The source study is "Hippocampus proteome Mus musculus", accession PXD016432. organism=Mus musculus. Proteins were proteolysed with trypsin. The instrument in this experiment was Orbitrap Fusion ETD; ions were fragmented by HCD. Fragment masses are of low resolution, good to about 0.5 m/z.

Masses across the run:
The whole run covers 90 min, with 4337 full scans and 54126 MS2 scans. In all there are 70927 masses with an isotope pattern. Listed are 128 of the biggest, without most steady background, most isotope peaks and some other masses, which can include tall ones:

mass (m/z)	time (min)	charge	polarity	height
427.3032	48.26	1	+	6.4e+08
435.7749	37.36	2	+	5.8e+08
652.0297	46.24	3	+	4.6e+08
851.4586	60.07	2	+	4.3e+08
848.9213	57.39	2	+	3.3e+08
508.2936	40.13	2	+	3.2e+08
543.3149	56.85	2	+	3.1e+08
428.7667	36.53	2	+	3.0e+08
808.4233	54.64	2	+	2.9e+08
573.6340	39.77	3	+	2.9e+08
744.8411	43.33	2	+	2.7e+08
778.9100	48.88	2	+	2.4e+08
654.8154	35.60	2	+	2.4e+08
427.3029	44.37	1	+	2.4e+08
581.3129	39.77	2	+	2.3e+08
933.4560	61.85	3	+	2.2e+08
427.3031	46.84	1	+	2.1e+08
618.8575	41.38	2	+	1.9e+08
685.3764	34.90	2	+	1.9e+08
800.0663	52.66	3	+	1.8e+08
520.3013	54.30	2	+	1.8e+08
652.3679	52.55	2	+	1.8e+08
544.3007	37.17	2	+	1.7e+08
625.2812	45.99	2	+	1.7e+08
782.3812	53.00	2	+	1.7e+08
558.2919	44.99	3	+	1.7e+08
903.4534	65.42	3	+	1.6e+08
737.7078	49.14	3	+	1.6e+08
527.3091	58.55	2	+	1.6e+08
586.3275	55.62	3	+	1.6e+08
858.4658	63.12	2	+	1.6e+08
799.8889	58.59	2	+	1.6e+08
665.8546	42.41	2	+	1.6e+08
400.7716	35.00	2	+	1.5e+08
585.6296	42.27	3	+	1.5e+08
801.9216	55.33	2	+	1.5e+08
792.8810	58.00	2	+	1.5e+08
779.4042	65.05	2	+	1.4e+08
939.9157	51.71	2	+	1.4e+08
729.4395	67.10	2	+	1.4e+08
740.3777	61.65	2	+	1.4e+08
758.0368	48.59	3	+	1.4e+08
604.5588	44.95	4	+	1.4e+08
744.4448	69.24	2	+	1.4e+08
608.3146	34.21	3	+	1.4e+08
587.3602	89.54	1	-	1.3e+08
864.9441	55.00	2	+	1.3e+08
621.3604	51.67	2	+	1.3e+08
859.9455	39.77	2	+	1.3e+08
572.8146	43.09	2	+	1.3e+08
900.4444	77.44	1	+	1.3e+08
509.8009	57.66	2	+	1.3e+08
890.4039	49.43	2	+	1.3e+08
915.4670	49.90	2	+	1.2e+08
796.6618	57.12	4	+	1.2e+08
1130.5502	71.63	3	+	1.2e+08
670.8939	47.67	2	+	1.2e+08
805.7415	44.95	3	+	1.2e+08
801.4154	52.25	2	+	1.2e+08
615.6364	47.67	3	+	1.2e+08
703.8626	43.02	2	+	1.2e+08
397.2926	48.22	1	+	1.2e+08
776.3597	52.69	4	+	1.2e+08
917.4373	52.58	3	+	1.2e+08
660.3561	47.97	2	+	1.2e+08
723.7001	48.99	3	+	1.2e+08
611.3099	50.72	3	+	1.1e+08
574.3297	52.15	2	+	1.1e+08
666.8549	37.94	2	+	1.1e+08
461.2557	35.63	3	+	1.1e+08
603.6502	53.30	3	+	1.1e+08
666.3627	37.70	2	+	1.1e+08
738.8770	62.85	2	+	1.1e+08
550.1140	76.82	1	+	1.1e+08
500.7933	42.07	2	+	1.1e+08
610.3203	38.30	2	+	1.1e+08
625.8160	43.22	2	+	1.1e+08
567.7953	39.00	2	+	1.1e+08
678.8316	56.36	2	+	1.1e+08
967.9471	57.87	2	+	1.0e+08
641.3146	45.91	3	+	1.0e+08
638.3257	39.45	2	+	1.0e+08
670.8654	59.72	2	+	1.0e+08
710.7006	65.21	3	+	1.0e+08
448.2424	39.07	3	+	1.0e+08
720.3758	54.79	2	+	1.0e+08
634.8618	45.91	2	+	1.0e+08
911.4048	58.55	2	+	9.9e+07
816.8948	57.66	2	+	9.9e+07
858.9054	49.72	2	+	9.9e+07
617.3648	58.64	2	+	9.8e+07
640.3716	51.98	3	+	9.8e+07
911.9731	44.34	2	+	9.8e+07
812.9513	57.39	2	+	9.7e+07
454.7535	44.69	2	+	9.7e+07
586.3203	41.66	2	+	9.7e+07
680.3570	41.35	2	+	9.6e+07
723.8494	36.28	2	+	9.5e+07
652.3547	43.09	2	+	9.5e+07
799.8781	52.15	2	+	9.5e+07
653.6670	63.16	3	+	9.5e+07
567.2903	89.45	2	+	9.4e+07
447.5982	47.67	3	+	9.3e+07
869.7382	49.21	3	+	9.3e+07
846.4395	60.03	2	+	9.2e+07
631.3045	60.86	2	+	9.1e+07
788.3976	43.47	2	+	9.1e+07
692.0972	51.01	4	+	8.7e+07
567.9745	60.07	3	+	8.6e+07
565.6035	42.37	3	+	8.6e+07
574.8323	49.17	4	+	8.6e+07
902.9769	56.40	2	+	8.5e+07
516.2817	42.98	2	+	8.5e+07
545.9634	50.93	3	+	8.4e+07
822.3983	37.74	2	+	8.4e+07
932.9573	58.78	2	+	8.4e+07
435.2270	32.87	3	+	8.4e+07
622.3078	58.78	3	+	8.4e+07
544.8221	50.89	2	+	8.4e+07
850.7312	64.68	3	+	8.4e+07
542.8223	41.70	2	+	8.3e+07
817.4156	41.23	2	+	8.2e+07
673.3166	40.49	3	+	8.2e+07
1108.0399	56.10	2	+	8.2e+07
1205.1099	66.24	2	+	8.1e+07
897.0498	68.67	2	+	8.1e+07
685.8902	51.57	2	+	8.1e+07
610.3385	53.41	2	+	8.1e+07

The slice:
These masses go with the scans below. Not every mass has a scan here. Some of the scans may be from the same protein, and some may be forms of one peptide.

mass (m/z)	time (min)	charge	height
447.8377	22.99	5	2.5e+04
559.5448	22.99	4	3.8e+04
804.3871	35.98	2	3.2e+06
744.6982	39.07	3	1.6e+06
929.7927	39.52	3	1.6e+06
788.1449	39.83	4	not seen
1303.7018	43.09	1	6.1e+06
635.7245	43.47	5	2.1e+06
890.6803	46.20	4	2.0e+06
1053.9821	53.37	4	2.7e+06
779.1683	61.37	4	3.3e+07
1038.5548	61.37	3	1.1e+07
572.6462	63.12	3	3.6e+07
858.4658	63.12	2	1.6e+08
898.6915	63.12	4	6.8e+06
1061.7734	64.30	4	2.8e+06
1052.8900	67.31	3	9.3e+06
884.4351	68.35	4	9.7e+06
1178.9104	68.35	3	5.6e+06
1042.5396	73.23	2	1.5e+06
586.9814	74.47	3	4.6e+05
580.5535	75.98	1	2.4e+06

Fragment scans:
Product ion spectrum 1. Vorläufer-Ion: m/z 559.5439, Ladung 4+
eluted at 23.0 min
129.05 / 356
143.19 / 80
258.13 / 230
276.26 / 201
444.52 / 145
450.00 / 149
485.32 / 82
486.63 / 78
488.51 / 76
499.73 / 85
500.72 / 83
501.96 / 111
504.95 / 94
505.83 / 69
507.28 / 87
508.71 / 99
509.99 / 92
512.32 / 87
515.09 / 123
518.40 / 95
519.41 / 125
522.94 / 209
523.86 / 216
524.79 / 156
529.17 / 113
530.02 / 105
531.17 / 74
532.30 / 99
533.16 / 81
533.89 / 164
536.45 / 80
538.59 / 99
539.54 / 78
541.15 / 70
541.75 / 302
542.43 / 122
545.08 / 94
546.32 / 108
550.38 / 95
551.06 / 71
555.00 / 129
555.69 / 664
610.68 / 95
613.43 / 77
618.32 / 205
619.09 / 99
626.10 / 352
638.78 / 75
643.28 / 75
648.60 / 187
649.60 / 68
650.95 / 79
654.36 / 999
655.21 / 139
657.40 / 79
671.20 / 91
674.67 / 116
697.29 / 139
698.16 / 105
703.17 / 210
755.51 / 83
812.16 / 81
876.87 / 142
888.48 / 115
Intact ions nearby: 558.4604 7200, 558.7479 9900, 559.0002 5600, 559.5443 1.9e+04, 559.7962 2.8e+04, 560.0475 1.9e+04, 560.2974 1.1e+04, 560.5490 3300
Leading candidate: KGQAVELMKPHKPDREDEK, confident
Identified fragments:
654.36  b17+++
129.05  y1-H2O
626.10  y10++
541.75  b10++ or y13+++
258.13  y2-H2O
276.26  y2
674.67  b12++
888.48  y7
610.68  b11++
755.51  y12++
812.16  y13++
613.43  b6

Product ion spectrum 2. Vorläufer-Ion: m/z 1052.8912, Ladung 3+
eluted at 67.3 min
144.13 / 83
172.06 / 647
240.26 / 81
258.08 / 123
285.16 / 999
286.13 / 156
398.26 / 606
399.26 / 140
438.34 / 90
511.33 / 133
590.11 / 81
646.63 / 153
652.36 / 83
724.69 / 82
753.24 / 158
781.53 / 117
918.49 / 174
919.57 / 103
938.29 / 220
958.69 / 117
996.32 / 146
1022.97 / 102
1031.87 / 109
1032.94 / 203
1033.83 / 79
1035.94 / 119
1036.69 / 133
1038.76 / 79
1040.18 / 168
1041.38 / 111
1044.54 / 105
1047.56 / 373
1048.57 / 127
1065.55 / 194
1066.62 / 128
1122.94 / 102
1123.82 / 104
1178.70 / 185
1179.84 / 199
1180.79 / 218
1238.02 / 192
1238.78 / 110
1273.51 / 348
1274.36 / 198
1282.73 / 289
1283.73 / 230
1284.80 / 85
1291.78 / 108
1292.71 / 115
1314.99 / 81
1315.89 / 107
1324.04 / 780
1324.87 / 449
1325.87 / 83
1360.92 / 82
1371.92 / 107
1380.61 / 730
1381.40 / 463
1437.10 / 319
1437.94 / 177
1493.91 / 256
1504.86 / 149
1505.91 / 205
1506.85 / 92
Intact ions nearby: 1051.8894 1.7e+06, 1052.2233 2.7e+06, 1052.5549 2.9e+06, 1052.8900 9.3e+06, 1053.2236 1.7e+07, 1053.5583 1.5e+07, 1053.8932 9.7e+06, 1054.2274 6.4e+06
Leading candidate: (carb)-QLLLTADDRVNPC(cam)IGGVILFHETLYQK, probable
Identified fragments:
285.16  b2
1324.04  y23++
1380.61  y24++
172.06  b1
398.26  b3
1273.51  y22++
1437.10  y25++
1282.73  b11
1283.73  b11 isotope
938.29  y16++
1505.91  b26++
1179.84  b21-H2O++ or y20++
1065.55  y8
1238.02  y21++
1178.70  y9
918.49  y7
753.24  y13++
646.63  y10++
1504.86  y13
399.26  b3 isotope
511.33  b4
1066.62  y8 isotope
1291.78  y10
1044.54  y18++
919.57  y7 isotope
1122.94  y19++
438.34  y3
144.13  a1
652.36  y5
724.69  y12++
590.11  y9++

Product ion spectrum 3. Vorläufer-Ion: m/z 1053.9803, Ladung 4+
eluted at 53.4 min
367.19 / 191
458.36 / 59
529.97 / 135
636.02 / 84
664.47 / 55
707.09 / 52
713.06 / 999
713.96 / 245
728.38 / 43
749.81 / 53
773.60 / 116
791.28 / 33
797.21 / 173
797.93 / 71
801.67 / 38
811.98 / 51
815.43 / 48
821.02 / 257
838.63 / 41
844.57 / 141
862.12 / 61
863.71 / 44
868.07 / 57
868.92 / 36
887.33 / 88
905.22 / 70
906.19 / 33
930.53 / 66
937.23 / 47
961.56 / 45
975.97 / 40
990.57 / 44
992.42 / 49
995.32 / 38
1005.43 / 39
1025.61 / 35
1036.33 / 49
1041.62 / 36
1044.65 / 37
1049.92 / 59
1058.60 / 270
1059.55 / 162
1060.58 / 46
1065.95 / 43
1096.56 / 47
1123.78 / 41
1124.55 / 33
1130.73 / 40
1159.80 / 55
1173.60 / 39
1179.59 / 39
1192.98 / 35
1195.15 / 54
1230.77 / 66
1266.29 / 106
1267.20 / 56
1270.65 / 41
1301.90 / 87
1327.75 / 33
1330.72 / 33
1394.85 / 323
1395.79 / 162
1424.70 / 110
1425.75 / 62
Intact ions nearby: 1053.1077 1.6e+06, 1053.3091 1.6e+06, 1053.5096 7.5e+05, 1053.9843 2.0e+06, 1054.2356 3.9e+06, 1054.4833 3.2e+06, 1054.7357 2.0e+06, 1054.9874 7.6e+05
Leading candidate: RVDIDEFDEN(deam)KFVDEHEEAAAAAGEPGPDPC(cam)EVDGLLR, likely; alternatively RVDIDEFDENKFVDEHEEAAAAAGEPGPDPC(cam)EVDGLLR picked at isotope +1, unlikely
A deamidated peptide is hard to tell from a heavier isotope of the unmodified one.
Identified fragments (best match):
713.06  y13++
1394.85  b25++
1058.60  y9
821.02  b21+++
1059.55  y9 isotope
529.97  y9++
1424.70  y13
1301.90  b23++
636.02  y11++
1425.75  y13 isotope
458.36  y4
961.56  y8
990.57  b8
728.38  b6
1270.65  y11
1173.60  y10
801.67  y7
1041.62  y9-NH3
1327.75  y12
1330.72  b24++

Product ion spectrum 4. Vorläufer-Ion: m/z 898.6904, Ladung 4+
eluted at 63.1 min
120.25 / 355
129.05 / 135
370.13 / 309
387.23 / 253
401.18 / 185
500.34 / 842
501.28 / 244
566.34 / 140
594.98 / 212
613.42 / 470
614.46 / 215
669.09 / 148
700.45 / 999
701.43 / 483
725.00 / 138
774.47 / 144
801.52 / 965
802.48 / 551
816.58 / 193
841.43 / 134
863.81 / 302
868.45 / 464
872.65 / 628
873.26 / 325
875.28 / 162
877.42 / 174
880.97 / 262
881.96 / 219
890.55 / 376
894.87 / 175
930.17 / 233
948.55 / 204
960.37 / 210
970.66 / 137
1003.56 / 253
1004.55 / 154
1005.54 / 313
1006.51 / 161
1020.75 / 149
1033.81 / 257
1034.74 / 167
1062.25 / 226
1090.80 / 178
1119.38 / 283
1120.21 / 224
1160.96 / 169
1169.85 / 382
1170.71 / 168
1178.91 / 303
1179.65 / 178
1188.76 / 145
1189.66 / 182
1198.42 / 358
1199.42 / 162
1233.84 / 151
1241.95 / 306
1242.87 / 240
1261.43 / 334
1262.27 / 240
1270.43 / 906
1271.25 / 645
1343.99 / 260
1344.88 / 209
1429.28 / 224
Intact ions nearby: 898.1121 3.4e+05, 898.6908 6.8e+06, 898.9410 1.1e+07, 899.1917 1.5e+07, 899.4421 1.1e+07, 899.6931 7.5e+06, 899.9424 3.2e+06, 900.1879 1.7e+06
Leading candidate: KLSDQC(cam)TGLQGFLVFHSFGGGTGSGFTSLLM(cam)ER, possible; alternatively KLSDQC(cam)TGLQGFLVFHSFGGGTGSGFTSLLME(cam)R, unlikely
The fragments leave the site open.
Identified fragments (best match):
1270.43  b25++
1169.85  b22++
890.55  b8
1198.42  b23++
120.25  immonium F
1241.95  b24++
863.81  y24+++
1119.38  b21++
880.97  y17++
1343.99  b26++
1033.81  b18++
1003.56  b9
930.17  b27+++
1062.25  b19++
594.98  b11++
960.37  b17++
1090.80  b20++
1179.65  y10-H2O
1004.55  b9 isotope
1188.76  b11
774.47  b14++
566.34  b10++
725.00  b13++

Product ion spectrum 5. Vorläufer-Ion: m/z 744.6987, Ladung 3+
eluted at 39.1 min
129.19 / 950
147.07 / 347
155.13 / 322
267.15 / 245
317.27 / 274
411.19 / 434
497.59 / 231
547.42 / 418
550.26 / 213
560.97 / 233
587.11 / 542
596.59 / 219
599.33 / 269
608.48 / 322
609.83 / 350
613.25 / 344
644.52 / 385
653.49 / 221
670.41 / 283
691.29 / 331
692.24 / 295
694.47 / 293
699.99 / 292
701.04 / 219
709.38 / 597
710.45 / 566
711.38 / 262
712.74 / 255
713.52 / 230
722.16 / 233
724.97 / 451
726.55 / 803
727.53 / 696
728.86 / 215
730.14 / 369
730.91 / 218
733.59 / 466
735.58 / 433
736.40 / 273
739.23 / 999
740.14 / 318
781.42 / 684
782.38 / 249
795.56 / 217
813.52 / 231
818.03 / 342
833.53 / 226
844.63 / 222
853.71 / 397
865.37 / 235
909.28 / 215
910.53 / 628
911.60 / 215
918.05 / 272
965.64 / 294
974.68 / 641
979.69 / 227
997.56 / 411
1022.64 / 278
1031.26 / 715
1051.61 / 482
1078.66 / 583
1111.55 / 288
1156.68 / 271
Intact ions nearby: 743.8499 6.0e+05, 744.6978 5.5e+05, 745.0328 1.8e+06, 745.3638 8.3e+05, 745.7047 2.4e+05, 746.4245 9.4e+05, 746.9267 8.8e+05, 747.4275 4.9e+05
Leading candidate: (carb)-KLLEAHEEQNSEAYTEAVK, likely
Identified fragments:
129.19  y1-H2O
726.55  b12++
1031.26  y18++
781.42  y7
974.68  y17++
910.53  y8
710.45  y6
735.58  b6
547.42  y5
997.56  y9
853.71  y15++
147.07  y1
818.03  y14++
965.64  y17-H2O++ or a8
1111.55  y10
317.27  y3
918.05  y16++
711.38  y6 isotope
782.38  y7 isotope
497.59  b8++
844.63  y15-H2O++
596.59  b15+++
911.60  y8 isotope

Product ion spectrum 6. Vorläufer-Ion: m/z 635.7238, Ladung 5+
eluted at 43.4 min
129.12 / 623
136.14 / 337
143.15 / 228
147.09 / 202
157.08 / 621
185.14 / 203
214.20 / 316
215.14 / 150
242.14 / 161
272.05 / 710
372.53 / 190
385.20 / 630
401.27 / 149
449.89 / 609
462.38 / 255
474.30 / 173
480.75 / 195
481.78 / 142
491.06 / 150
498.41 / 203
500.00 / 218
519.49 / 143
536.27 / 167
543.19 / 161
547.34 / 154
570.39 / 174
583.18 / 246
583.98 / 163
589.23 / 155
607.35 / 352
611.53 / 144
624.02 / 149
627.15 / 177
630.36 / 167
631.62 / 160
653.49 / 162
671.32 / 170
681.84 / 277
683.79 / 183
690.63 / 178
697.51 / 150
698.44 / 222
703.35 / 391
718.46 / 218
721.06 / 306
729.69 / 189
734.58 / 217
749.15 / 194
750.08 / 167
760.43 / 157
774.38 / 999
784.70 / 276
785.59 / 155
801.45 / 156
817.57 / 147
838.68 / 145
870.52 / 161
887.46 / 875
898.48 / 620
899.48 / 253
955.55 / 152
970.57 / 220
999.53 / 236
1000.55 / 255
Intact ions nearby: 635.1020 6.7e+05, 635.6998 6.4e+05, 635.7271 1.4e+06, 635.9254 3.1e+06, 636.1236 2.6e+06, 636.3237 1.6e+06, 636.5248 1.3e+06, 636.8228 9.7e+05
Leading candidate: ALSDH(cam)HVYLEGTLLKPNMVTPGHAC(cam)TQK, unlikely; alternatively ALSDHH(cam)VYLEGTLLKPNMVTPGHAC(cam)TQK, unlikely; alternatively (cam)-ALSDHHVYLEGTLLKPNMVTPGHAC(cam)TQK, unlikely; alternatively ALSD(cam)HHVYLEGTLLKPNMVTPGHAC(cam)TQK, unlikely
The fragments leave the site open.
Identified fragments (best match):
129.12  y1-H2O
157.08  a2
898.48  y8
449.89  y8++
607.35  y5
136.14  immonium Y
721.06  y13++
899.48  y8 isotope
999.53  y9
718.46  b6
185.14  b2
147.09  y1
536.27  y4
801.45  y7
547.34  b9++
401.27  y7++
817.57  b7

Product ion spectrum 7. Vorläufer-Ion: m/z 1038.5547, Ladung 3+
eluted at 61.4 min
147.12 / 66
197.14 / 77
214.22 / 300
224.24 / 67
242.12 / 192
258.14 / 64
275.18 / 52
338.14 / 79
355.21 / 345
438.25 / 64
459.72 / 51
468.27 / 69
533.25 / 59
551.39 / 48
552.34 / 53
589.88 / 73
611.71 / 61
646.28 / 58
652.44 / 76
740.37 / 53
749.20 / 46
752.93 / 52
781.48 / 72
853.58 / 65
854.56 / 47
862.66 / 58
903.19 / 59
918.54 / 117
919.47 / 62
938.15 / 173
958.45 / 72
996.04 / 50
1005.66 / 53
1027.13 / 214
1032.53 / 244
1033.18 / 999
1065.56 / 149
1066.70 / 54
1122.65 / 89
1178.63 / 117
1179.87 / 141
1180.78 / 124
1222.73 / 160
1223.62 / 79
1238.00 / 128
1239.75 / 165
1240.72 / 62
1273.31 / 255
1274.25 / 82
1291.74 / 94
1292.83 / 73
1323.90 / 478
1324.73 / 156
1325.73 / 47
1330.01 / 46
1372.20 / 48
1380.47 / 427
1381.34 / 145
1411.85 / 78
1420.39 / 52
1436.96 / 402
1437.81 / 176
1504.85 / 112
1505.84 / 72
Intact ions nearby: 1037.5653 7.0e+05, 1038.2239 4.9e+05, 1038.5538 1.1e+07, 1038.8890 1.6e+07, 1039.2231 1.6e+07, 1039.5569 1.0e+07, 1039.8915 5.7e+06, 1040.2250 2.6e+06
Relative to scan 2, the neutral mass is about 43.01 Da lighter. Shared peaks include that scan's y13, y13++, y16++, y19++, y21++, y23++, y24++ and y25++. Moved by the same mass: that scan's b2 to 242.12, b3 to 355.21, b4 to 468.27, b11 to 1239.75.
Leading candidate: QLLLTADDRVNPC(cam)IGGVILFHETLYQK, confident
Identified fragments:
1323.90  y23++
1380.47  y24++
1436.96  y25++
355.21  b3
214.22  a2
1273.31  y22++ or b23-H2O++
1032.53  parent-H2O+++
242.12  b2
938.15  y16++
1239.75  b11
1222.73  b22-H2O++ or b11-NH3
1065.56  y8
1179.87  y20++
1238.00  y21++
1178.63  y9
918.54  y7
1504.85  y13
1291.74  y10
1122.65  y19++
338.14  b3-NH3
652.44  y5
589.88  y9++
1292.83  y10 isotope
1505.84  y13 isotope
781.48  y6
468.27  b4
224.24  b2-H2O
147.12  y1
258.14  y2-NH3
438.25  y3
919.47  y7 isotope
1240.72  b11 isotope
903.19  b17-H2O++
862.66  b16++
1066.70  y8 isotope
552.34  b5-NH3
752.93  y13++
275.18  y2
1420.39  b25++
459.72  y7++

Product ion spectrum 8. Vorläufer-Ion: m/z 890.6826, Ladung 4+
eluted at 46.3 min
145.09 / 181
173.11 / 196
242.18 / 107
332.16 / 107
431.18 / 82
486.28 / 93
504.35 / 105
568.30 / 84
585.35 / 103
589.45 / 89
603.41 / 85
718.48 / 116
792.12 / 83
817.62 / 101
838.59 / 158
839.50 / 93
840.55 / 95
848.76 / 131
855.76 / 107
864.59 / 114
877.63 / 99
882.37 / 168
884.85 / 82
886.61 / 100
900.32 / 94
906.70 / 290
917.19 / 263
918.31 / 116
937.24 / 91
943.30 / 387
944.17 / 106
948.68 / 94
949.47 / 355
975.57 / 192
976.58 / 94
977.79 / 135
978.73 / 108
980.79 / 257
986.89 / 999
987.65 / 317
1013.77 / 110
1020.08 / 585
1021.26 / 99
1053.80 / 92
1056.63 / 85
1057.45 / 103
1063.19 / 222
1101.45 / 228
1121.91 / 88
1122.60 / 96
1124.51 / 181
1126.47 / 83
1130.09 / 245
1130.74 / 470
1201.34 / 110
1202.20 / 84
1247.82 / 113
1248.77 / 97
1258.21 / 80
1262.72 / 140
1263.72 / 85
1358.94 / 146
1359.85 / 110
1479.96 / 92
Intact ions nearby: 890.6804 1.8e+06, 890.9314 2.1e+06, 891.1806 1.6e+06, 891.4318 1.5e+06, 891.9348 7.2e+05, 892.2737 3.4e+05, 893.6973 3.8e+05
Leading candidate: ATSDEVLQSDLSAHC(cam)IPKETDGTEGTVEIETVK, confident
Identified fragments:
986.89  y27+++
917.19  y17++
1130.09  y31+++
173.11  b2
975.57  y9
145.09  a2
1358.94  y25++
1262.72  y12
718.48  y6
864.59  b16++
1201.34  y22++
242.18  b3-H2O
504.35  b5
585.35  b6-H2O
817.62  y7
976.58  y9 isotope
486.28  b5-H2O
1053.80  y19++
589.45  y5
1263.72  y12 isotope
603.41  y11++ or b6

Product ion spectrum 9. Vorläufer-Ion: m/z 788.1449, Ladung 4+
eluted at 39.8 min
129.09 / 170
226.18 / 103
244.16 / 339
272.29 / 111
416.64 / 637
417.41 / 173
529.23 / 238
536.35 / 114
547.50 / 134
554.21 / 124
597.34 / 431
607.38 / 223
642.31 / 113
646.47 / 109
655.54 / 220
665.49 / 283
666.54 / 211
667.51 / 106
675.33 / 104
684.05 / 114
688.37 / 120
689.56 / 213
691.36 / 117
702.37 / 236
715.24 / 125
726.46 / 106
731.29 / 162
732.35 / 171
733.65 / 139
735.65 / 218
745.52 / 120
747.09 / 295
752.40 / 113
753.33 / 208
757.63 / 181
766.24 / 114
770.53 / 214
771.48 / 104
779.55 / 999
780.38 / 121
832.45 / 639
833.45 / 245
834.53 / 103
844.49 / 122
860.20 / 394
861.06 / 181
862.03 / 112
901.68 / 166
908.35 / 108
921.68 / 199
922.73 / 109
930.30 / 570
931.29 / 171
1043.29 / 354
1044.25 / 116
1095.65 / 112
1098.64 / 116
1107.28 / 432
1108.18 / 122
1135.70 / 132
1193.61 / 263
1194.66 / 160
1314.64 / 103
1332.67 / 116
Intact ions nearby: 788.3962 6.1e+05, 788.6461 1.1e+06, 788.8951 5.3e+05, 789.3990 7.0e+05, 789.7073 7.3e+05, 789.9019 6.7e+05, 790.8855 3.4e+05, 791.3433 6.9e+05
Leading candidate: (cam)-LQVMIQPSEDIVRPENGPEQPQAGSSASK, unlikely; alternatively LQVM(cam)IQPSEDIVRPENGPEQPQAGSSASK, unlikely
The fragments leave the site open.
Identified fragments (best match):
832.45  y9
416.64  y9++
833.45  y9 isotope
529.23  b4
607.38  y7
770.53  b6
1098.64  y21++
536.35  y6
752.40  b6-H2O
642.31  b5
1095.65  b19++
771.48  b6 isotope

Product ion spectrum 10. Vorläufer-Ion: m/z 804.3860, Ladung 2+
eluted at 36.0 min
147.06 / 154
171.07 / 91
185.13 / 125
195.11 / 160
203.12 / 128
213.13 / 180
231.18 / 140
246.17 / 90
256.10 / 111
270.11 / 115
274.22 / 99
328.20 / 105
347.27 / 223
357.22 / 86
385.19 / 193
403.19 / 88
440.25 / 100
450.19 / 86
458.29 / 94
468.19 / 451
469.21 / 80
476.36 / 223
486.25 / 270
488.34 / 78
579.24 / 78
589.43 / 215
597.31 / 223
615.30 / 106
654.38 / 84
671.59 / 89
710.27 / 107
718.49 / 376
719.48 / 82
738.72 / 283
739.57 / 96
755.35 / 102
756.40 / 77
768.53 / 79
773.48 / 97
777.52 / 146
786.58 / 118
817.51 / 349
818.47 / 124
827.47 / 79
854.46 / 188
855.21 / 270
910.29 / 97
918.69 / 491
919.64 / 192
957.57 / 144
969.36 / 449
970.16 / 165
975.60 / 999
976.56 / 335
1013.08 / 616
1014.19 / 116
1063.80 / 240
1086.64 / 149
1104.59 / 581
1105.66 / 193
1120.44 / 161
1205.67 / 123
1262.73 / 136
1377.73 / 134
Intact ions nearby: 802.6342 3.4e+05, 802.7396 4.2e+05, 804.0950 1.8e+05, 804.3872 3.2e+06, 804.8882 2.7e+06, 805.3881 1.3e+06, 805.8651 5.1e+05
Compared with scan 8, the neutral mass is about 1951.94 Da lighter. The peaks in common include scan 8's y5, y6, y7, y9 and y12.
Leading candidate: ETDGTEGTVEIETVK, confident
Identified fragments:
975.60  y9
1104.59  y10
918.69  y8
718.49  y6
817.51  y7
976.56  y9 isotope
486.25  b5-H2O
347.27  y3
476.36  y4
589.43  y5
385.19  b4-H2O
1105.66  y10 isotope
919.64  y8 isotope
213.13  b2-H2O
147.06  y1
1086.64  y10-H2O
957.57  y9-H2O
231.18  b2
1262.73  y12
1377.73  y13
203.12  a2
818.47  y7 isotope
1205.67  y11
615.30  b6-H2O
328.20  b3-H2O
458.29  y4-H2O
246.17  y2
403.19  b4
719.48  y6 isotope
488.34  y9++

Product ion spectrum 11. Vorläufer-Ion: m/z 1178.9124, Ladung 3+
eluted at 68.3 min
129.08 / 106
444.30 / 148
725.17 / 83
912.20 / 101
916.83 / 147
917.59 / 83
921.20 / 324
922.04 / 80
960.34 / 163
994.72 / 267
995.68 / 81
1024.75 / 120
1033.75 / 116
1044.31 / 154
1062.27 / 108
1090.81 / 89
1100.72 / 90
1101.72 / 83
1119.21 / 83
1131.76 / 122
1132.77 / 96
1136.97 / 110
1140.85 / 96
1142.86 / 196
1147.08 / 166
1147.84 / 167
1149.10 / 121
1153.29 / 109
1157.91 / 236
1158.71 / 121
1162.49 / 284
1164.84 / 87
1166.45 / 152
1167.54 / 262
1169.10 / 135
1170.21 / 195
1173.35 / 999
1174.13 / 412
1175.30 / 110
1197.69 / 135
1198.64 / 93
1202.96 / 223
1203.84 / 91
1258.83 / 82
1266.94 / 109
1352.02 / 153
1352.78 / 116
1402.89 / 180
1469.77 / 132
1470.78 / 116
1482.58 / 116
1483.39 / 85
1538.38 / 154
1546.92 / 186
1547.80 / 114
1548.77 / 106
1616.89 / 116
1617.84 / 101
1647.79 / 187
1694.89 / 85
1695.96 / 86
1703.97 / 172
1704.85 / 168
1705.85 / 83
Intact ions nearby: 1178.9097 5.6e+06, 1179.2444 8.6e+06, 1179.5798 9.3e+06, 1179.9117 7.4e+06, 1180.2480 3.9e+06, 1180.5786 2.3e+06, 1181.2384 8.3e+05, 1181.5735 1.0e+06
Leading candidate: KLSDQC(cam)TGLQGFLVFHSFGGGTGSGFTSLLMER, confident
Identified fragments:
921.20  y18++
994.72  y19++
1202.96  y23++
1703.97  y32++ or y17
960.34  b17++
1044.31  y20++
1352.02  y26++
444.30  b4
916.83  b16++
1197.69  y11
1469.77  y15
1024.75  b18-H2O++
1482.58  y28++
1470.78  y15 isotope
1033.75  b18++
1266.94  y24++
1062.27  b19++
1198.64  y11 isotope
1100.72  y21++
1090.81  b20++
1695.96  b15 isotope
1694.89  b15
725.17  b13++
1119.21  b21++

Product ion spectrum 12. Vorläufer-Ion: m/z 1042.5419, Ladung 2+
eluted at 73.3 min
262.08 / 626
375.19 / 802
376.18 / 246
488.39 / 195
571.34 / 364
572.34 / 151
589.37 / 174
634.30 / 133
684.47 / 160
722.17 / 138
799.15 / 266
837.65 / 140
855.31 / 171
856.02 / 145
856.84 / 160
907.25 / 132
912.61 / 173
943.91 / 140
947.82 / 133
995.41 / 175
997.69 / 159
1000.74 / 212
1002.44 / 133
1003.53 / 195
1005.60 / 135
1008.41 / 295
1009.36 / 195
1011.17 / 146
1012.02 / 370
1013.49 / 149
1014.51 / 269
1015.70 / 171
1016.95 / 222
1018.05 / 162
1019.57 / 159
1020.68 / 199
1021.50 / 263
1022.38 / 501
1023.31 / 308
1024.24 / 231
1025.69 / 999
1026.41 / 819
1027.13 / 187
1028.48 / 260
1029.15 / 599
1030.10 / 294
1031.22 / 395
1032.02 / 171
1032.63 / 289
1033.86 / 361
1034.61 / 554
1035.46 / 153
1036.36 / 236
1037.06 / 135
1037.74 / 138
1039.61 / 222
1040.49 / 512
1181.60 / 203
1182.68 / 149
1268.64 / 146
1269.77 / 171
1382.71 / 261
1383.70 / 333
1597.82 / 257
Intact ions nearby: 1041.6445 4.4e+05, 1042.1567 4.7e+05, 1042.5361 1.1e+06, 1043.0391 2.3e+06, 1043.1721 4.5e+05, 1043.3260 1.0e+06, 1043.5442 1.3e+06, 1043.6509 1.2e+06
Leading candidate: (carb)-AFIITINSFGTELSKEDR, likely
Identified fragments:
375.19  b3
262.08  b2
1034.61  y9
571.34  b5-H2O
1033.86  parent-H2O++
1032.63  b9-H2O
799.15  y14++
1382.71  y12
376.18  b3 isotope
1181.60  y10
488.39  b4
589.37  b5
684.47  b6-H2O
1035.46  y9 isotope
572.34  b5-H2O isotope
1182.68  y10 isotope
1268.64  y11
634.30  y5

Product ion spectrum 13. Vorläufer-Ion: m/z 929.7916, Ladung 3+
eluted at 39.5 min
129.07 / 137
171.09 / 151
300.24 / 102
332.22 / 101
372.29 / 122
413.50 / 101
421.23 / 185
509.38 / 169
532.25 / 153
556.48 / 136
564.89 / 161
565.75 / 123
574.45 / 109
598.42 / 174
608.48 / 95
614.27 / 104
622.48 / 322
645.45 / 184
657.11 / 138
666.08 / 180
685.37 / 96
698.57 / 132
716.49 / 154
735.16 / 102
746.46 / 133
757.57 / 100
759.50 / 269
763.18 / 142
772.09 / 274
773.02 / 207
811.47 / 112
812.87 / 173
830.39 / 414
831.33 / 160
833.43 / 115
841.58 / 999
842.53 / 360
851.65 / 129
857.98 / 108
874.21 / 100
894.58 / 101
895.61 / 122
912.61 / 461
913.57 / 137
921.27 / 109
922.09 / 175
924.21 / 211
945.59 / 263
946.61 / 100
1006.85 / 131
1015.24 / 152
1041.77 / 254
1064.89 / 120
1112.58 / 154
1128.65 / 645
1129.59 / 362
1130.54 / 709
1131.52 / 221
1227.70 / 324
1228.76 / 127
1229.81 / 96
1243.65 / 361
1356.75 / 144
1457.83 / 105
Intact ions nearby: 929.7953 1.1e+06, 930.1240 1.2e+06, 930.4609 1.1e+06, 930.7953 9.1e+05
Leading candidate: (carb)-ATDNSKVADGQISTEVSEAPVASDKPK, likely
Identified fragments:
841.58  y8
1130.54  b11
1128.65  y11
912.61  y9
830.39  b8 or b16++
1129.59  y11 isotope
1243.65  b12
842.53  y8 isotope
1227.70  y12
622.48  b12++
772.09  b15-H2O++
759.50  b7
945.59  b9
1041.77  y10
1131.52  b11 isotope
924.21  parent-H2O+++
645.45  y6
666.08  b13++
922.09  y18++
564.89  y11++
716.49  b14++
1112.58  b11-H2O
532.25  b5
1015.24  y20++
1356.75  y13
657.11  b13-H2O++
913.57  y9 isotope
1228.76  y12 isotope
895.61  y9-NH3
372.29  y3
1064.89  y21++
574.45  y5
1457.83  y14
894.58  y9-H2O
874.21  b17++
946.61  b9 isotope

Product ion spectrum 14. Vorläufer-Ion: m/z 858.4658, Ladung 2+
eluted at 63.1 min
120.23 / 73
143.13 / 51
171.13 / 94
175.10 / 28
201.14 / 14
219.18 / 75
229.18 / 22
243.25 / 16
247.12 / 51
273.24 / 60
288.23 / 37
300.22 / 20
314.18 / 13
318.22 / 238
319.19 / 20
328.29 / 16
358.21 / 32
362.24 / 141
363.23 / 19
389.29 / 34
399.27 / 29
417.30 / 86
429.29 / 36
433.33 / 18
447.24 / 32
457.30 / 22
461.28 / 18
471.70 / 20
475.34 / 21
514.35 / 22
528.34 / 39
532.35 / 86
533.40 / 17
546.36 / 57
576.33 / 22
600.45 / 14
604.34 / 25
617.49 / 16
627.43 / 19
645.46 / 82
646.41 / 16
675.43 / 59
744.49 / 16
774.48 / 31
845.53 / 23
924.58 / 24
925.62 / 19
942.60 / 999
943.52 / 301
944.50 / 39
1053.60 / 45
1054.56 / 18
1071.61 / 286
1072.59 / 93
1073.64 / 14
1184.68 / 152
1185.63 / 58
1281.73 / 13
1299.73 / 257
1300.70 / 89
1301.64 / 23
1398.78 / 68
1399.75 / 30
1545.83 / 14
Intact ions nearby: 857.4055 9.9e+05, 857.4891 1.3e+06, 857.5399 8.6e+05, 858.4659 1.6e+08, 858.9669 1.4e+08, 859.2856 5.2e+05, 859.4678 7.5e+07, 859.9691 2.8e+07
Leading candidate: AVFVDLEPTVIDEIR, confident
Identified fragments:
942.60  y8
943.52  y8 isotope
1071.61  y9 or b10
1299.73  y11 or b12
318.22  b3
1184.68  y10 or b11
171.13  b2
417.30  y3 or b4
532.35  y4 or b5
645.46  y5 or b6
120.23  immonium F
1398.78  y12
143.13  a2
288.23  y2
389.29  a4
774.48  b7
1399.75  y12 isotope
175.10  y1
924.58  y8-H2O
845.53  y7
300.22  b3-H2O
744.49  y6

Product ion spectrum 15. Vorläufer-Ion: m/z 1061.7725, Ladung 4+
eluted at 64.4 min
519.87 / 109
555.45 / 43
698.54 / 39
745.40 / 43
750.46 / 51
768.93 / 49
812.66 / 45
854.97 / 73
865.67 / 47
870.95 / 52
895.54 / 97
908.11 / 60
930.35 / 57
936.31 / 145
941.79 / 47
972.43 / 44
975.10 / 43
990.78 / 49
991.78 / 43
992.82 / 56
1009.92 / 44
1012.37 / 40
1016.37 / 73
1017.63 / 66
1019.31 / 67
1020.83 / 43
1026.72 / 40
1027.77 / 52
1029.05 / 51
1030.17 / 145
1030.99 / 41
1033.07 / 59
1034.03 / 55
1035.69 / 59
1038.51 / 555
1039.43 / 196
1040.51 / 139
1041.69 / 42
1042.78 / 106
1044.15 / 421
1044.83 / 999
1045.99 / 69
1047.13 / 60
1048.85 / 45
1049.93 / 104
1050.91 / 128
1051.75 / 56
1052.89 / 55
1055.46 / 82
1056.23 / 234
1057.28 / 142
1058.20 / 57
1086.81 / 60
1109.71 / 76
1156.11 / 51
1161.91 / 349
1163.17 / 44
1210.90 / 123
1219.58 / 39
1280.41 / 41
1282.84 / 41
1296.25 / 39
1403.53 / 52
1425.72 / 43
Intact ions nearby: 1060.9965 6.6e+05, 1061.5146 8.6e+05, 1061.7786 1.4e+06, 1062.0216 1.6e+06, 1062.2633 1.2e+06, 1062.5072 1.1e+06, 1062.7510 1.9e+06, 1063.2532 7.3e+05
Leading candidate: LEDEGGYFC(cam)QLYTEDTHHQIATLTVLVAPENPVVEVR picked at isotope +1, likely
Identified fragments:
1038.51  y9
1161.91  y21++
1039.43  y9 isotope
1030.17  b17++
519.87  y9++
1109.71  y10
698.54  y6

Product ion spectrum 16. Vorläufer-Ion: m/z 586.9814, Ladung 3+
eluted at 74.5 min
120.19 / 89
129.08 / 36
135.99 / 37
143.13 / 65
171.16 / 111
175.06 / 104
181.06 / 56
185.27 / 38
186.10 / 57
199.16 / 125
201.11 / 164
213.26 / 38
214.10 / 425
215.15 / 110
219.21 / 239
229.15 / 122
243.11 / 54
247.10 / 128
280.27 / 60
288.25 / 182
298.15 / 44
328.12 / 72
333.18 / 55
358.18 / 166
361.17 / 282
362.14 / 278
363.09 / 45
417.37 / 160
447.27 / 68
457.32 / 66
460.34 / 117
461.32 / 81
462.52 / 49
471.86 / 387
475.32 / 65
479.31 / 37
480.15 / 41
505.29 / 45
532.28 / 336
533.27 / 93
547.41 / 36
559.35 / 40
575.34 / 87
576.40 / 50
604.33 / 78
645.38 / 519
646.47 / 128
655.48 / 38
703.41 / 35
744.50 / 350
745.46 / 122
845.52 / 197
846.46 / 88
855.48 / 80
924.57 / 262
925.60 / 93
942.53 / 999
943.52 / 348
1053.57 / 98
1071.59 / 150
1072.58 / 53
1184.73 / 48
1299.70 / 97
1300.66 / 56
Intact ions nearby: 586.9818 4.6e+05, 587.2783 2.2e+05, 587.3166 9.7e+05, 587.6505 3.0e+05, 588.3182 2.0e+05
Relative to scan 14, this peptide measures about 43.01 Da heavier. Recurring here: scan 14's y1, y2, y6, y7 and y8. Moved by the same mass: scan 14's b2 to 214.10, b3 to 361.17.
Leading candidate: (carb)-AVFVDLEPTVIDEIR, probable
Identified fragments:
942.53  y8
645.38  y5
214.10  b2
471.86  y8++
744.50  y6
943.52  y8 isotope
532.28  y4
361.17  b3
924.57  y8-H2O
845.52  y7
288.25  y2
417.37  y3
1071.59  y9
646.47  y5 isotope
745.46  y6 isotope
460.34  b4
175.06  y1
1053.57  y9-H2O
1299.70  y11
925.60  y8-H2O isotope
533.27  y4 isotope
120.19  immonium F
846.46  y7 isotope
575.34  b5
186.10  a2
1300.66  y11 isotope
333.18  a3
1072.58  y9 isotope
1184.73  y10
547.41  a5

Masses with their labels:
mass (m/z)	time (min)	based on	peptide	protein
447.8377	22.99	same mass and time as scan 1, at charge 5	KGQAVELMKPHKPDREDEK	Ppm1e
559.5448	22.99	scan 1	KGQAVELMKPHKPDREDEK	Ppm1e
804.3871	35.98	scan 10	ETDGTEGTVEIETVK	Ppm1e
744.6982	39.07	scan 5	(carb)-KLLEAHEEQNSEAYTEAVK (uncertain)	Napb, if the peptide is right
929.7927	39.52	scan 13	(carb)-ATDNSKVADGQISTEVSEAPVASDKPK (uncertain)	Slc6a1, if the peptide is right
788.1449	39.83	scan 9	(cam)-LQVMIQPSEDIVRPENGPEQPQAGSSASK (only a guess)	Slc6a1, if the peptide is right
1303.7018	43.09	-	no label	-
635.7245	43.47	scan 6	ALSDH(cam)HVYLEGTLLKPNMVTPGHAC(cam)TQK (only a guess)	Aldoa, if the peptide is right
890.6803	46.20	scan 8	ATSDEVLQSDLSAHC(cam)IPKETDGTEGTVEIETVK	Ppm1e
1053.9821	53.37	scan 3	RVDIDEFDEN(deam)KFVDEHEEAAAAAGEPGPDPC(cam)EVDGLLR (uncertain)	Arpc5l, if the peptide is right
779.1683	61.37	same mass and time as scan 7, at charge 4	QLLLTADDRVNPC(cam)IGGVILFHETLYQK	Aldoa
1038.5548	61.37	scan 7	QLLLTADDRVNPC(cam)IGGVILFHETLYQK	Aldoa
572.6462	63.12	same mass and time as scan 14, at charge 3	AVFVDLEPTVIDEIR	Tuba4a
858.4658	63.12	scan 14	AVFVDLEPTVIDEIR	Tuba4a
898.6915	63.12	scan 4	KLSDQC(cam)TGLQGFLVFHSFGGGTGSGFTSLLM(cam)ER (uncertain)	Tuba4a, if the peptide is right
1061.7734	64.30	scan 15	LEDEGGYFC(cam)QLYTEDTHHQIATLTVLVAPENPVVEVR picked at isotope +1 (uncertain)	Cadm4, if the peptide is right
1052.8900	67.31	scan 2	(carb)-QLLLTADDRVNPC(cam)IGGVILFHETLYQK	Aldoa
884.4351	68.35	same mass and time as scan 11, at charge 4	KLSDQC(cam)TGLQGFLVFHSFGGGTGSGFTSLLMER	Tuba4a
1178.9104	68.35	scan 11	KLSDQC(cam)TGLQGFLVFHSFGGGTGSGFTSLLMER	Tuba4a
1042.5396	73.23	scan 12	(carb)-AFIITINSFGTELSKEDR (uncertain)	Atp6v0d1, if the peptide is right
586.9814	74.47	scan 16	(carb)-AVFVDLEPTVIDEIR	Tuba4a
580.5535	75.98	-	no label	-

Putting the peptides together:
- Scans 1, 8 and 10: 3 peptides of Protein phosphatase 1E (Ppm1e, Q80TL0). These scans cover residues 165-197 and 354-372 of its 749 residues.
- Scans 11, 14 and 16: 2 peptides of Tubulin alpha-4A chain (Tuba4a, P68368). These scans cover residues 65-79 and 124-156 of its 448 residues. Scan 4 may belong here too.